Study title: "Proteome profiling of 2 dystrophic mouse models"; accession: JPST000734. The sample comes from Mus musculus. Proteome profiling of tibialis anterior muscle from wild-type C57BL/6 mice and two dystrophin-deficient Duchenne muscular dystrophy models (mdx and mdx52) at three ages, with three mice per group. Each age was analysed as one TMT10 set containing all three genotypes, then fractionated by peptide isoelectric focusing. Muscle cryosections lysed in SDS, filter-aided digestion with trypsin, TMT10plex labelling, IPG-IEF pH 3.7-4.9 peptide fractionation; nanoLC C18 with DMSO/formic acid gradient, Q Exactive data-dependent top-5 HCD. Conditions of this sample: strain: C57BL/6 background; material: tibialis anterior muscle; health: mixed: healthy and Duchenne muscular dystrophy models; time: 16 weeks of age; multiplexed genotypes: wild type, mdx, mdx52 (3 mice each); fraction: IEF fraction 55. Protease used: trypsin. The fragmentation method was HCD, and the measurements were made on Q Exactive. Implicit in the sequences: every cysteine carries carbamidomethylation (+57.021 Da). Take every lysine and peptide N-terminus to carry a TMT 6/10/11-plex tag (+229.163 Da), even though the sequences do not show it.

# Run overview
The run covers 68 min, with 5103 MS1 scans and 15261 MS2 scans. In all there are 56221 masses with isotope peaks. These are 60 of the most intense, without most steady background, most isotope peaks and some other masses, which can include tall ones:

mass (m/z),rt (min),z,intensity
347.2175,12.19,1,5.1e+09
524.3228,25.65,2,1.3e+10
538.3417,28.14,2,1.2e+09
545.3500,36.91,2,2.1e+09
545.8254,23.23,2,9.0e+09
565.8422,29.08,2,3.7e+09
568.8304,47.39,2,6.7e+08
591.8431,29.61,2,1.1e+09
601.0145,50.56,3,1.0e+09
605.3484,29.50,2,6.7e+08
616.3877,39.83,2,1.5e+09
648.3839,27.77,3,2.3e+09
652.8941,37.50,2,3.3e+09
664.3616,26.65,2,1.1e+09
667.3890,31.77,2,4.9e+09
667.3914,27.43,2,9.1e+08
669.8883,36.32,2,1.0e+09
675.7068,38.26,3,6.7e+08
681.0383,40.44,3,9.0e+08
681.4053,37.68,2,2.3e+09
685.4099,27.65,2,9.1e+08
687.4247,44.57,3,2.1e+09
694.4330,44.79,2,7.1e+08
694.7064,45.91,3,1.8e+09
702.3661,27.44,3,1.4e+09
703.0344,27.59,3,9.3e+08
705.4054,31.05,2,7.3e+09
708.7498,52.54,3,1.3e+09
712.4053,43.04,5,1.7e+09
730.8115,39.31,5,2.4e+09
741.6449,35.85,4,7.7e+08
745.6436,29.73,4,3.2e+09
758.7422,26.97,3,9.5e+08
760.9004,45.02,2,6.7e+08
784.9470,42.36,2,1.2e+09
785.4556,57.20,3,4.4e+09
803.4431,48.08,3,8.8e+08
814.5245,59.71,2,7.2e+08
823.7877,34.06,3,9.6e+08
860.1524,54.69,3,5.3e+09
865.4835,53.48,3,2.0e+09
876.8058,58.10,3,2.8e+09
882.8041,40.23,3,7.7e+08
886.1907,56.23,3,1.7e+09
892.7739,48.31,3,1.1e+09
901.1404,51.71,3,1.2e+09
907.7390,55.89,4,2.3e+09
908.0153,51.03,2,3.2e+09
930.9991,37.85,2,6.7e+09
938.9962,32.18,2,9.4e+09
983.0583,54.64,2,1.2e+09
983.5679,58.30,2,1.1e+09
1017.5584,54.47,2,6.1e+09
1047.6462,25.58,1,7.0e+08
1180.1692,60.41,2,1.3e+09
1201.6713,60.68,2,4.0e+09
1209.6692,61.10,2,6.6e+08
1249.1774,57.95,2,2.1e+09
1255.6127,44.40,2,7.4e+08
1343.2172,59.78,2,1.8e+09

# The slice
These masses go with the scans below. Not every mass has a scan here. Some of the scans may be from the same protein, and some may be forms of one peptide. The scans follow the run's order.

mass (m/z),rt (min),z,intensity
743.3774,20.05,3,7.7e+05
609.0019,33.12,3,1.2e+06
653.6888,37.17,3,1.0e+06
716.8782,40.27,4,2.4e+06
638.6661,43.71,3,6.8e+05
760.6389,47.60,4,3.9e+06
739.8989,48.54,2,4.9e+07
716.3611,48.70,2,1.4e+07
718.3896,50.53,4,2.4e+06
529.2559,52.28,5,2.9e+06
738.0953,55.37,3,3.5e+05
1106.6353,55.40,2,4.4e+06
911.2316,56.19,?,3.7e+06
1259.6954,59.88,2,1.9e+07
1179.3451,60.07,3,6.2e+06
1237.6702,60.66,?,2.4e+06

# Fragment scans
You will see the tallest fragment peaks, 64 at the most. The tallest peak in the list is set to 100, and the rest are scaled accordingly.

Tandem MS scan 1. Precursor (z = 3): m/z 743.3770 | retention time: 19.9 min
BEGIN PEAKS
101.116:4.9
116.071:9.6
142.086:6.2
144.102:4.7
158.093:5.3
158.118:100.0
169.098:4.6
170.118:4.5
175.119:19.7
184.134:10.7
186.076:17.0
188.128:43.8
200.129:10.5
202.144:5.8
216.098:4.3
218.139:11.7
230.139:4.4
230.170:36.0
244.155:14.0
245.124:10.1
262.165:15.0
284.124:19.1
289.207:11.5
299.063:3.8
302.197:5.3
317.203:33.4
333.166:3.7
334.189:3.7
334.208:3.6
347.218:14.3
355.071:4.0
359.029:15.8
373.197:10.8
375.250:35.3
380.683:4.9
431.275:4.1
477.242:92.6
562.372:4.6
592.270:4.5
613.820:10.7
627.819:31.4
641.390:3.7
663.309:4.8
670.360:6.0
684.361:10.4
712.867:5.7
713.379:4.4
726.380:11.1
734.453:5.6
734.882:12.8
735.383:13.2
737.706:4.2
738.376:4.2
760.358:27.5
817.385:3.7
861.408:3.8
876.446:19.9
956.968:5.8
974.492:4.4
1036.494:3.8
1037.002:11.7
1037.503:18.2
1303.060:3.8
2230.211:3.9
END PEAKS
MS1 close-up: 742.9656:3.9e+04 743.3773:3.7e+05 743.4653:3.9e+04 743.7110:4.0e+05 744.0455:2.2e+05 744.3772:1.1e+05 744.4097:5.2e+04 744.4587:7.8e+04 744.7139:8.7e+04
What it could be:
1. SPPREGSQGELTPAN(+0.98)SQSR, probability 99%
Assigned peaks: 158.093 is y1-17, 175.119 is y1, 230.170 is tag ion, 245.124 is y2-17, 284.124 is PAN(+0.98) internal, 289.207 is a1, 317.203 is b1, 334.208 is b4^2, 380.683 is y7^2, 477.242 is y4, 592.270 is y5, 627.819 is b10^2, 663.309 is y6, 684.361 is b11^2, 734.882 is b12^2, 735.383 is b12^2 13C, 737.706 is p-17^3, 760.358 is y7, 861.408 is y8, 876.446 is b15^2, 974.492 is y9

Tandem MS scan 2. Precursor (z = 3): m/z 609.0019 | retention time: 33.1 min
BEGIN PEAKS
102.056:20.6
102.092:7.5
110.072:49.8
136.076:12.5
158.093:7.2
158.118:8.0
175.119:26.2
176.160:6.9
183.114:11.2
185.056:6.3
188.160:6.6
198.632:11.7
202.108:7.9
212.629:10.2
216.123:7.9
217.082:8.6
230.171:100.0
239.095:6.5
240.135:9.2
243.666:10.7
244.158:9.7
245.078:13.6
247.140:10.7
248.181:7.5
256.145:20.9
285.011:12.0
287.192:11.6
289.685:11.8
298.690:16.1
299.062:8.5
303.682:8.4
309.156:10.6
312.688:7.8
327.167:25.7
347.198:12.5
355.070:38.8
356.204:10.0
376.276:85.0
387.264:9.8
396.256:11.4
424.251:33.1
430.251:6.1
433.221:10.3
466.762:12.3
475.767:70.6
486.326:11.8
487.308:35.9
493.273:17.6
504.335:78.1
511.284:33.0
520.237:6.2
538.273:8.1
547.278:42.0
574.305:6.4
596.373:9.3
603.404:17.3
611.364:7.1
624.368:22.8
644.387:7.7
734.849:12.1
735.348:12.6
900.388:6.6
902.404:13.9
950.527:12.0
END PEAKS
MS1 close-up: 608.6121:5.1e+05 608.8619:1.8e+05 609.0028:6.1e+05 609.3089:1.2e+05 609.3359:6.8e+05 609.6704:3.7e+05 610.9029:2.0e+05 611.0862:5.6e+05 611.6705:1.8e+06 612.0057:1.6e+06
What it could be:
1. GHSLSD(-18.01)GLDEVQK, probability 55%
2. GHSLS(-18.01)DGLDEVQK, probability 25%
3. GHSLSDGLD(-18.01)EVQK, probability 5%
Too few site-determining ions to place the modification firmly.
Assigned peaks (best match): 102.056 is imm E, 110.072 is imm H, 185.056 is SD(-18.01) internal, 212.629 is b2^2, 217.082 is DE-28 internal, 230.171 is tag ion, 244.158 is y2-17^2, 245.078 is DE internal, 247.140 is b3-18^2, 256.145 is b3^2, 287.192 is b1, 303.682 is b4-18^2, 312.688 is b4^2, 347.198 is b5-18^2, 356.204 is b5^2, 376.276 is y1, 396.256 is a2, 424.251 is b2, 433.221 is b7^2, 486.326 is y2-18, 487.308 is y2-17, 493.273 is b3-18, 504.335 is y2, 511.284 is b3, 538.273 is b9-18^2, 547.278 is b9^2, 596.373 is a4, 603.404 is y3, 624.368 is b4

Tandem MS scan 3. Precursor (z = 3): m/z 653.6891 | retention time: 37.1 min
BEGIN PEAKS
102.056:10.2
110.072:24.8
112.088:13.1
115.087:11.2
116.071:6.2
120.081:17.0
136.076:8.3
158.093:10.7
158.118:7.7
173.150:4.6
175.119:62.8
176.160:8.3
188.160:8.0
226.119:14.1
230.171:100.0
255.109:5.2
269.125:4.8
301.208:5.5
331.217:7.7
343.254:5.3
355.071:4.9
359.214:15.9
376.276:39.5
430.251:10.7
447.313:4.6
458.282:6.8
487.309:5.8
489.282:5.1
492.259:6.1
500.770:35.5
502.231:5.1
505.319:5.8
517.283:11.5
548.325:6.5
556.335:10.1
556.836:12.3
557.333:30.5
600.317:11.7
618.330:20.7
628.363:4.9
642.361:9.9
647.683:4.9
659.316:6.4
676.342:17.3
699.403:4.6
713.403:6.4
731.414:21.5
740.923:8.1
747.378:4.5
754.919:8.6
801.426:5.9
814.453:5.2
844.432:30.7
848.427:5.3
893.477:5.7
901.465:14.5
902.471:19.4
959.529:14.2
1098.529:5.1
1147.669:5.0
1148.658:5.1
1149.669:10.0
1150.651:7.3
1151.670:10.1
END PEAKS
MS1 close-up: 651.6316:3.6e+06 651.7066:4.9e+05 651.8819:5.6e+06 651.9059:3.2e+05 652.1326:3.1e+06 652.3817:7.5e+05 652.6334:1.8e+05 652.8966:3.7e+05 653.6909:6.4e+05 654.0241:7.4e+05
What it could be:
1. EASTLIDRPAPQFER, probability 99%
Assigned peaks: 102.056 is imm E, 112.088 is imm R-17, 120.081 is imm F, 158.093 is y1-17, 175.119 is y1, 226.119 is y3^2, 230.171 is tag ion, 331.217 is a1, 359.214 is b1, 430.251 is b2, 492.259 is y8-17^2, 500.770 is y8^2, 502.231 is PQFE internal, 517.283 is b3, 600.317 is b4-18, 618.330 is b4, 642.361 is b10^2, 647.683 is p-18^3, 659.316 is y5-17, 676.342 is y5, 713.403 is b5-18, 731.414 is b5, 747.378 is y6, 754.919 is b12^2, 844.432 is y7, 959.529 is b7, 1098.529 is y9-17

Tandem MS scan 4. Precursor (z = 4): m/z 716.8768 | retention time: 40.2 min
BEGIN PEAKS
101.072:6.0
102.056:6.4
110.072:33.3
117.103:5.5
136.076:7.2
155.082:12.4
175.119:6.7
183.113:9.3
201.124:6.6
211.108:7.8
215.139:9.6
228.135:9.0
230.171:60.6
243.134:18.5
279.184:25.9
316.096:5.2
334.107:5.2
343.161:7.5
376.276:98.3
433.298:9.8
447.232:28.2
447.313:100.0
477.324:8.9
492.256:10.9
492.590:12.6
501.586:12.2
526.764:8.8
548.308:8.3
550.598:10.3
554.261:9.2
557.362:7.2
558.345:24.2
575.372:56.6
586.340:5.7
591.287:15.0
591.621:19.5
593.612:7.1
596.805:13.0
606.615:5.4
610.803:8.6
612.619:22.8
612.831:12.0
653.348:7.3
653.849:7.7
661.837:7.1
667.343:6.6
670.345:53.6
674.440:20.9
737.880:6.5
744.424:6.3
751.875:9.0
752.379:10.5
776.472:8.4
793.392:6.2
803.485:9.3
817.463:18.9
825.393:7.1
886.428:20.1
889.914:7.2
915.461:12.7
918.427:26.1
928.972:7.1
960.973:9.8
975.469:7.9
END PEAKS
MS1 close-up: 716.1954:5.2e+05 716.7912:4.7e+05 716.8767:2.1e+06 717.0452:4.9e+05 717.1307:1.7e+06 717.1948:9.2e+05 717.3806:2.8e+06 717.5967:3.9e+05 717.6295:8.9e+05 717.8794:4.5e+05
What it could be:
1. RGATELTHEDYM(+15.99)EGILEVQAK, probability 99%
Assigned peaks: 101.072 is imm Q, 102.056 is imm E, 110.072 is imm H, 136.076 is imm Y, 215.139 is LT internal, 228.135 is VQ internal, 230.171 is tag ion, 243.134 is EL internal, 316.096 is M(+15.99)EG-18 internal, 334.107 is M(+15.99)EG internal, 376.276 is y1, 447.232 is b10^3, 447.313 is y2, 501.586 is b11^3, 548.308 is b8^2, 550.598 is b12^3, 557.362 is y3-18, 558.345 is y3-17, 575.372 is y3, 593.612 is b13^3, 612.619 is b14^3, 612.831 is b9^2, 661.837 is b10-17^2, 670.345 is b10^2, 674.440 is y4, 744.424 is b5, 751.875 is b11^2, 752.379 is b11^2 13C, 803.485 is y5, 825.393 is b12^2, 889.914 is b13^2, 918.427 is b14^2

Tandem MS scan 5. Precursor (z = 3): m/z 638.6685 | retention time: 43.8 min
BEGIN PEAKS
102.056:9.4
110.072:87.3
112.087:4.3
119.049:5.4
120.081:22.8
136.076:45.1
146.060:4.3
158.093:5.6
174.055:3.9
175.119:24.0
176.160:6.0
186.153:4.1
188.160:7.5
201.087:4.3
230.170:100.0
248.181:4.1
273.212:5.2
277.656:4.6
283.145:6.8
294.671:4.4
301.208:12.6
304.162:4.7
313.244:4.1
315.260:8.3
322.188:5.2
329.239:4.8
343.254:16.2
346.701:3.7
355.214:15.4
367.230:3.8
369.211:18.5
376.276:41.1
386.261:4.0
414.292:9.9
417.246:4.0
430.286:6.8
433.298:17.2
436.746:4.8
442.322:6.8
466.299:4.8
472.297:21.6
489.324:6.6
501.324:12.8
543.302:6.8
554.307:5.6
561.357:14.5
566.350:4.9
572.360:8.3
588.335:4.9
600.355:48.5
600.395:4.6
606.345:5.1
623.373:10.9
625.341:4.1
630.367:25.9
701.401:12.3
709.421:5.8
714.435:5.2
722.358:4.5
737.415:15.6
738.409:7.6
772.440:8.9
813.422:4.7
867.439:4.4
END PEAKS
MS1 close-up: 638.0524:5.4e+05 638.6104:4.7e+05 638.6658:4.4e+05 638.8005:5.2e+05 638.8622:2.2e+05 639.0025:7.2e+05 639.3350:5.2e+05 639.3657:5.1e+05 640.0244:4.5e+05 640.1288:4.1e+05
What it could be:
1. IEQHYFEDW(+3.99)GK, probability 90%
Assigned peaks: 102.056 is imm E, 110.072 is imm H, 120.081 is imm F, 136.076 is imm Y, 230.170 is tag ion, 315.260 is a1, 343.254 is b1, 369.211 is b4^2, 376.276 is y1, 433.298 is y2, 472.297 is b2, 572.360 is a3, 600.355 is b3, 606.345 is y3-17, 623.373 is y3, 709.421 is a4, 737.415 is b4, 867.439 is y5

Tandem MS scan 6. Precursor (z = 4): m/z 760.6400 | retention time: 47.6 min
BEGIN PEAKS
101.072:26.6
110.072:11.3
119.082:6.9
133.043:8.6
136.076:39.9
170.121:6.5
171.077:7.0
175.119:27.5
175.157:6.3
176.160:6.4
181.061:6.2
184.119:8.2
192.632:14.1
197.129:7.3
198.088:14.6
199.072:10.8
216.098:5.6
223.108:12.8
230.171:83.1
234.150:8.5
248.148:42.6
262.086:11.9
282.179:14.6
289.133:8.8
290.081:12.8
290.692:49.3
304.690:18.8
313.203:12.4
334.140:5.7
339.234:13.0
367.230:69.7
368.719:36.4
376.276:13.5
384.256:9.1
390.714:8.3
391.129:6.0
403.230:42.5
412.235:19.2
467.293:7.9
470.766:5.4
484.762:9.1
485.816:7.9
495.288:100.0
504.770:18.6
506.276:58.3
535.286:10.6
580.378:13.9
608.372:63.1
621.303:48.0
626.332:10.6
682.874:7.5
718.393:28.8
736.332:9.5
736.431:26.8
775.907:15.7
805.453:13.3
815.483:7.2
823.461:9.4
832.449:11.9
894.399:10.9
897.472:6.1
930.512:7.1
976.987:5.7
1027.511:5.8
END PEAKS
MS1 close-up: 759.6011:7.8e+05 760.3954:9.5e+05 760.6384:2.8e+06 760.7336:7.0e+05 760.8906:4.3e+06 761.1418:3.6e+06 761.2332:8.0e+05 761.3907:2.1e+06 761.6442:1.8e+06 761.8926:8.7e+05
What it could be:
1. HQIQSYTCEIDALKGTN(+0.98)DSLMR, probability 99%
Assigned peaks: 101.072 is imm Q, 110.072 is imm H, 133.043 is imm C(cam), 136.076 is imm Y, 175.119 is y1, 184.119 is b1^2, 198.088 is QS-18 internal, 216.098 is QS internal, 230.171 is tag ion, 248.148 is b2^2, 262.086 is TC internal, 289.133 is y2-17, 290.081 is CE internal, 304.690 is b3^2, 339.234 is a1, 367.230 is b1, 368.719 is b4^2, 391.129 is TCE internal, 403.230 is b5-18^2, 412.235 is b5^2, 467.293 is a2, 484.762 is b6-18^2, 495.288 is b2, 506.276 is y4, 535.286 is b7-18^2, 580.378 is a3, 608.372 is b3, 621.303 is y5, 626.332 is y9^2, 682.874 is y10^2, 718.393 is y11^2, 736.332 is y6, 736.431 is b4, 775.907 is y12^2, 805.453 is b5-18, 823.461 is b5, 832.449 is y13^2, 894.399 is y8, 976.987 is y15^2, 1027.511 is y16^2

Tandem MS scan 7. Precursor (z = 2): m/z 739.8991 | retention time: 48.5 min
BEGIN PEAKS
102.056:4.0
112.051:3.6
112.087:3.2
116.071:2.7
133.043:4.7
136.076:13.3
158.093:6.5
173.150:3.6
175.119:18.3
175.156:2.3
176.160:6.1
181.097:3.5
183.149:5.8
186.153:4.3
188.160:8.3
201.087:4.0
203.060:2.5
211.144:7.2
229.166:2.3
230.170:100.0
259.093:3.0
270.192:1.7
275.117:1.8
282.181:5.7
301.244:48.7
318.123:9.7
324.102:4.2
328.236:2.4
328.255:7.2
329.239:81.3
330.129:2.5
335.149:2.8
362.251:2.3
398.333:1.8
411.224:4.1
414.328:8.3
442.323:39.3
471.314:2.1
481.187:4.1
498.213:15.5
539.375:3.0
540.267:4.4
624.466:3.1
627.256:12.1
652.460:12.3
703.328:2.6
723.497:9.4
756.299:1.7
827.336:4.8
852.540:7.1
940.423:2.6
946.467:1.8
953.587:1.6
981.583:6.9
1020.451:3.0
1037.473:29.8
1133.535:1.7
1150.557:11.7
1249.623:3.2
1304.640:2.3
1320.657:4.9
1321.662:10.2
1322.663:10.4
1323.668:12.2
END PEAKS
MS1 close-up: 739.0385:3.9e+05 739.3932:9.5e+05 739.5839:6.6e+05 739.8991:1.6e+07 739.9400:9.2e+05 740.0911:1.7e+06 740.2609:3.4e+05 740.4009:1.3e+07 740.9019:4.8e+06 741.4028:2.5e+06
What it could be:
1. VLPLAEEYCR, probability 99%
Assigned peaks: 102.056 is imm E, 112.087 is imm R-17, 133.043 is imm C(cam), 136.076 is imm Y, 158.093 is y1-17, 175.119 is y1, 183.149 is LP-28 internal, 201.087 is AE internal, 211.144 is LP internal, 230.170 is tag ion, 259.093 is EE internal, 282.181 is PLA internal, 301.244 is a1, 318.123 is y2-17, 324.102 is YC internal, 329.239 is b1, 330.129 is AEE internal, 335.149 is y2, 411.224 is PLAE internal, 414.328 is a2, 442.323 is b2, 481.187 is y3-17, 498.213 is y3, 539.375 is b3, 540.267 is PLAEE internal, 624.466 is a4, 627.256 is y4, 652.460 is b4, 703.328 is PLAEEY internal, 723.497 is b5, 756.299 is y5, 827.336 is y6, 852.540 is b6, 940.423 is y7, 953.587 is a7, 981.583 is b7, 1020.451 is y8-17, 1037.473 is y8, 1133.535 is y9-17, 1150.557 is y9

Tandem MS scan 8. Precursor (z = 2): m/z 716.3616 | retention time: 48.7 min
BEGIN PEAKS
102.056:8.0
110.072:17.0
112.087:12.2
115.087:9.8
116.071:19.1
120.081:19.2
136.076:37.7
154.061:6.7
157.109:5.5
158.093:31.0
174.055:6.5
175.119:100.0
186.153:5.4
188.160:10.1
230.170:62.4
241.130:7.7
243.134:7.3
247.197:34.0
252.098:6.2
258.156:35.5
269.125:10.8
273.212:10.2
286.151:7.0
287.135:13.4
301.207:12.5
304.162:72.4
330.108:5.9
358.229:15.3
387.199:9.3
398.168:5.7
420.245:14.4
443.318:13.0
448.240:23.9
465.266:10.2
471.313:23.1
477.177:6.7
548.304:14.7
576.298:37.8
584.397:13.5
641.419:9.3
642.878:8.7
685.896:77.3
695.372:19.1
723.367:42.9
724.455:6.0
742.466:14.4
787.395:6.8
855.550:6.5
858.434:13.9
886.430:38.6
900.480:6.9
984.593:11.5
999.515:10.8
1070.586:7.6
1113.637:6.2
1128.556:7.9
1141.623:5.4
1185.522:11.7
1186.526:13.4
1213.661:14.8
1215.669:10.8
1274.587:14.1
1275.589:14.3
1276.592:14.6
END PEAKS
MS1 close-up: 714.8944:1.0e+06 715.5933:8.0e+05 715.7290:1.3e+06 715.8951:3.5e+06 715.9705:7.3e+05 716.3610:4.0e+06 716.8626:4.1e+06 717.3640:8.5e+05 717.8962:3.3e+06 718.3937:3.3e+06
What it could be:
1. W(+31.99)QFYLEER, probability 90%
Assigned peaks: 102.056 is imm E, 112.087 is imm R-17, 120.081 is imm F, 136.076 is imm Y, 157.109 is y1-18, 158.093 is y1-17, 175.119 is y1, 230.170 is tag ion, 243.134 is LE internal, 286.151 is y2-18, 287.135 is y2-17, 304.162 is y2, 420.245 is a1, 448.240 is b1, 548.304 is a2, 576.298 is b2, 695.372 is a3, 723.367 is b3, 858.434 is a4, 886.430 is b4, 999.515 is b5, 1128.556 is b6

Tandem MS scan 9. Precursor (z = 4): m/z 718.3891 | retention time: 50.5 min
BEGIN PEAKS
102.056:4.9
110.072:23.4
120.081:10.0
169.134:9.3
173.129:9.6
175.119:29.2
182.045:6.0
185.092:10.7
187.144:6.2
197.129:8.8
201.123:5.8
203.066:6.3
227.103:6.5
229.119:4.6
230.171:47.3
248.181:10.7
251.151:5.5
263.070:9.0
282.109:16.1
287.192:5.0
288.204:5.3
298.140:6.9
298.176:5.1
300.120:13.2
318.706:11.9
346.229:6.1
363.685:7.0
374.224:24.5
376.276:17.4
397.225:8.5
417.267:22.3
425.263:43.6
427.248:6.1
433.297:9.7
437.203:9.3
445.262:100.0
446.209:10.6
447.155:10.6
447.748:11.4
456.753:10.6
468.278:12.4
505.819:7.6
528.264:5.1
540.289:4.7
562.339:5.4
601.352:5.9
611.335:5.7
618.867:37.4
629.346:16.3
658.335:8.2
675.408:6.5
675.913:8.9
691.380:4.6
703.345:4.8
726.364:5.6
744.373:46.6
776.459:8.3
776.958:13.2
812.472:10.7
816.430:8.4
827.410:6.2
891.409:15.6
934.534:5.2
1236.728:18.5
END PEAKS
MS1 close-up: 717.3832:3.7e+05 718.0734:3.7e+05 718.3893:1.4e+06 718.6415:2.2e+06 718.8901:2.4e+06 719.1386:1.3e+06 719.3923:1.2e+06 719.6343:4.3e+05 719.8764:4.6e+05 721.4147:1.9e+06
What it could be:
1. GSAPSDM(+15.99)LDSLTTIPELKDHLR, probability 99%
Assigned peaks: 102.056 is imm E, 110.072 is imm H, 173.129 is SL-28 internal, 175.119 is y1, 185.092 is PS internal, 201.123 is SL internal, 203.066 is SD internal, 227.103 is PE internal, 229.119 is LD internal, 230.171 is tag ion, 251.151 is HL internal, 263.070 is DM(+15.99) internal, 282.109 is PSD-18 internal, 287.192 is b1, 288.204 is y2, 300.120 is PSD internal, 346.229 is a2, 374.224 is b2, 417.267 is a3, 425.263 is y3, 427.248 is b3-18, 445.262 is b3, 447.155 is PSDM(+15.99) internal, 505.819 is y6^2, 540.289 is y4, 601.352 is a5, 611.335 is b5-18, 618.867 is y8^2, 629.346 is b5, 675.408 is y9^2, 675.913 is y9^2 13C, 726.364 is b6-18, 744.373 is b6, 776.459 is y11^2, 776.958 is y11^2 13C, 812.472 is PELKD internal, 827.410 is b7-64, 891.409 is b7, 1236.728 is y8

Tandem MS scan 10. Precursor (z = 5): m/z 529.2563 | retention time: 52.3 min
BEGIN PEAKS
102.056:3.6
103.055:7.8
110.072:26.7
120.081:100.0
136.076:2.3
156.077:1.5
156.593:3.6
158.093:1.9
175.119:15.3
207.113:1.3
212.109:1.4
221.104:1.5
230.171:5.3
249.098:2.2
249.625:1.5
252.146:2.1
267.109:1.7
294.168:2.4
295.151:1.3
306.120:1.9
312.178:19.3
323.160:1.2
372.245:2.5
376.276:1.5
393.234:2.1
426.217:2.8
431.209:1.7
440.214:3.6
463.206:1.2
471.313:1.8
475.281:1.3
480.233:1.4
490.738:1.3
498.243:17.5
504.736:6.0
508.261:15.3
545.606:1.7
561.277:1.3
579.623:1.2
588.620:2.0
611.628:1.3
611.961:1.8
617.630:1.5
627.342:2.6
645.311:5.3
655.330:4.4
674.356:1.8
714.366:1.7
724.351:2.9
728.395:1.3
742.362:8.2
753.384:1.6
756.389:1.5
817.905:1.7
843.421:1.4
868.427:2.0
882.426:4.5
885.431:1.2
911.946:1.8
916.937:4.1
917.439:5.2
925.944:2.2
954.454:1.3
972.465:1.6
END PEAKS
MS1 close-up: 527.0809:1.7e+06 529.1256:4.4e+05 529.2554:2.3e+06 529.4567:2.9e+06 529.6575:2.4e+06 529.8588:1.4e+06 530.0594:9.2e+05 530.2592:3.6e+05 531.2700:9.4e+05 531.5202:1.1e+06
What it could be:
1. YDFSHEILRDEESFFGEHR, probability 99%
Assigned peaks: 102.056 is imm E, 110.072 is imm H, 120.081 is imm F, 136.076 is imm Y, 156.593 is y2^2, 158.093 is y1-17, 175.119 is y1, 212.109 is y3-18^2, 230.171 is tag ion, 249.098 is HE-18 internal, 249.625 is y4^2, 267.109 is HE internal, 294.168 is y2-18, 295.151 is y2-17, 312.178 is y2, 323.160 is y5^2, 393.234 is b1, 431.209 is b5-18^2, 440.214 is b5^2, 480.233 is y4-18, 498.243 is y4, 504.736 is b6^2, 508.261 is b2, 545.606 is b11^3, 561.277 is b7^2, 588.620 is b12^3, 617.630 is b13^3, 645.311 is y5, 655.330 is b3, 714.366 is a4, 724.351 is b4-18, 742.362 is b4, 753.384 is b10^2, 817.905 is b11^2, 882.426 is b12^2, 916.937 is b13-18^2, 917.439 is b13-18^2 13C, 925.944 is b13^2

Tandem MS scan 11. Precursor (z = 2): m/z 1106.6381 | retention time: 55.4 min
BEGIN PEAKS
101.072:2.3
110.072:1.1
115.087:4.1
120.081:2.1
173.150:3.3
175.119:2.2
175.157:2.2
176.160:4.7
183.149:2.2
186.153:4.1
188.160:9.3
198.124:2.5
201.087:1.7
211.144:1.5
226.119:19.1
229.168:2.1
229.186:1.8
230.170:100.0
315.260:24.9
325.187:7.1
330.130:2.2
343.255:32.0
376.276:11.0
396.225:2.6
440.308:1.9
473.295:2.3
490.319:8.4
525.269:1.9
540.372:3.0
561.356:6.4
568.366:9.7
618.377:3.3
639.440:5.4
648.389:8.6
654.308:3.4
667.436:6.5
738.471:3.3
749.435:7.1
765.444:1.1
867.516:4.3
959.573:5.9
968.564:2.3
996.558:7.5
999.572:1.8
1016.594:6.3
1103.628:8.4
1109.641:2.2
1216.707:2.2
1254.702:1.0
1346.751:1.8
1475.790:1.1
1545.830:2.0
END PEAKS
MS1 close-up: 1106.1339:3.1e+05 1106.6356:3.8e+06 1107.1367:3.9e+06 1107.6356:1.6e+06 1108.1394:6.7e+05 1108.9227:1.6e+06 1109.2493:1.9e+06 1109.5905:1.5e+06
What it could be:
1. LPQVAEEISGPLTSANK, probability 99%
Assigned peaks: 101.072 is imm Q, 183.149 is PL-28 internal, 198.124 is PQ-28 internal, 201.087 is AE internal, 211.144 is PL internal, 226.119 is PQ internal, 230.170 is tag ion, 315.260 is a1, 325.187 is PQV internal, 330.130 is AEE internal, 343.255 is b1, 376.276 is y1, 396.225 is PQVA internal, 440.308 is b2, 473.295 is y2-17, 490.319 is y2, 525.269 is PQVAE internal, 540.372 is a3, 561.356 is y3, 568.366 is b3, 639.440 is a4, 648.389 is y4, 654.308 is PQVAEE internal, 667.436 is b4, 738.471 is b5, 749.435 is y5, 867.516 is b6, 959.573 is y7, 968.564 is a7, 996.558 is b7, 999.572 is y8-17, 1016.594 is y8, 1103.628 is y9, 1109.641 is b8, 1216.707 is y10, 1545.830 is y13

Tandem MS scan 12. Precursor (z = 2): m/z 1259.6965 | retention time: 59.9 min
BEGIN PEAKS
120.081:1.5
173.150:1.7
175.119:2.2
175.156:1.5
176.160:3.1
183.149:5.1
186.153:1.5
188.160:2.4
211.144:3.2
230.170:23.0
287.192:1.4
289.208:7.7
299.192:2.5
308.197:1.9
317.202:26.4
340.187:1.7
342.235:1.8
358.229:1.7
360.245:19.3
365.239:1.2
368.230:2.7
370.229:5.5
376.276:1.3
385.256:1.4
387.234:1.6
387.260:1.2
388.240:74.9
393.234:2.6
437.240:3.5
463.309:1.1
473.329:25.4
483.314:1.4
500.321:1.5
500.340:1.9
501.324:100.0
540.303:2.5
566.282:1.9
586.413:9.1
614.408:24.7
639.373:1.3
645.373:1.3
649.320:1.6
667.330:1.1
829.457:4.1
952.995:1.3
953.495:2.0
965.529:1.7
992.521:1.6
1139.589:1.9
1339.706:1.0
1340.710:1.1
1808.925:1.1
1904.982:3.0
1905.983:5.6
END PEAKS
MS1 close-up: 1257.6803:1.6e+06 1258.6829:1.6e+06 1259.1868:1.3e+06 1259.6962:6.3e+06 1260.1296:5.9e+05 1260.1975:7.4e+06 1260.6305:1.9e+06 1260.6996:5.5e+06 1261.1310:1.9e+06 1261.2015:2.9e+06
What it could be:
1. SALIPPLEETVFYPSPYPIR, probability 99%
Assigned peaks: 120.081 is imm F, 175.119 is y1, 183.149 is IP-28 internal, 211.144 is IP internal, 230.170 is tag ion, 289.208 is a1, 308.197 is IPP internal, 317.202 is b1, 340.187 is PLE internal, 360.245 is a2, 368.230 is y3-17, 370.229 is b2-18, 385.256 is y3, 388.240 is b2, 437.240 is PPLE internal, 473.329 is a3, 483.314 is b3-18, 501.324 is b3, 566.282 is PPLEE internal, 586.413 is a4, 614.408 is b4, 645.373 is y5, 667.330 is PPLEET internal, 829.457 is y7, 952.995 is y16^2, 953.495 is y16^2 13C, 992.521 is y8, 1139.589 is y9, 1339.706 is y11, 1340.710 is y11 13C, 1904.982 is y16, 1905.983 is y16 13C

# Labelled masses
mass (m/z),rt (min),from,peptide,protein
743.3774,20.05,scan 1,SPPREGSQGELTPAN(+0.98)SQSR,Gps1
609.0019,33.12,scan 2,GHSLSD(-18.01)GLDEVQK (site uncertain),Mtx2
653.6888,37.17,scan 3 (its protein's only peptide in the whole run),EASTLIDRPAPQFER,Epb41l2 (rests on one peptide)
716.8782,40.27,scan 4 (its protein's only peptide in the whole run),RGATELTHEDYM(+15.99)EGILEVQAK,Psmc3 (rests on one peptide)
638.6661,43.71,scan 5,IEQHYFEDW(+3.99)GK,Mtx2
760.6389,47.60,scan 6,HQIQSYTCEIDALKGTN(+0.98)DSLMR,Des
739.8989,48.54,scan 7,VLPLAEEYCR,Adprhl1
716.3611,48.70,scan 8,W(+31.99)QFYLEER,Adprhl1
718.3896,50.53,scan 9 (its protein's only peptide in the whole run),GSAPSDM(+15.99)LDSLTTIPELKDHLR,Fermt3 (rests on one peptide)
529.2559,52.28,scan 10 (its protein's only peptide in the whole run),YDFSHEILRDEESFFGEHR,Alkbh7 (rests on one peptide)
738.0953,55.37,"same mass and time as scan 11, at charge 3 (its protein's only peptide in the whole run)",LPQVAEEISGPLTSANK,Flot1 (rests on one peptide)
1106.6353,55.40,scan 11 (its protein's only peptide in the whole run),LPQVAEEISGPLTSANK,Flot1 (rests on one peptide)
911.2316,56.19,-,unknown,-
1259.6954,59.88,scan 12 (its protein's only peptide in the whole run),SALIPPLEETVFYPSPYPIR,Parl (rests on one peptide)
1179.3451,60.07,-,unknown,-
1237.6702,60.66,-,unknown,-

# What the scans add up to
- Scans 2 and 5: 2 peptides of Metaxin-2 (Mtx2, O88441). These scans cover residues 96-108 and 249-259 of its 263 residues.
- Scans 7 and 8: 2 peptides of ADP-ribosylhydrolase like 1 (Adprhl1, A0A0N4SVK8). These scans cover residues 198-207 and 227-234 of its 1697 residues.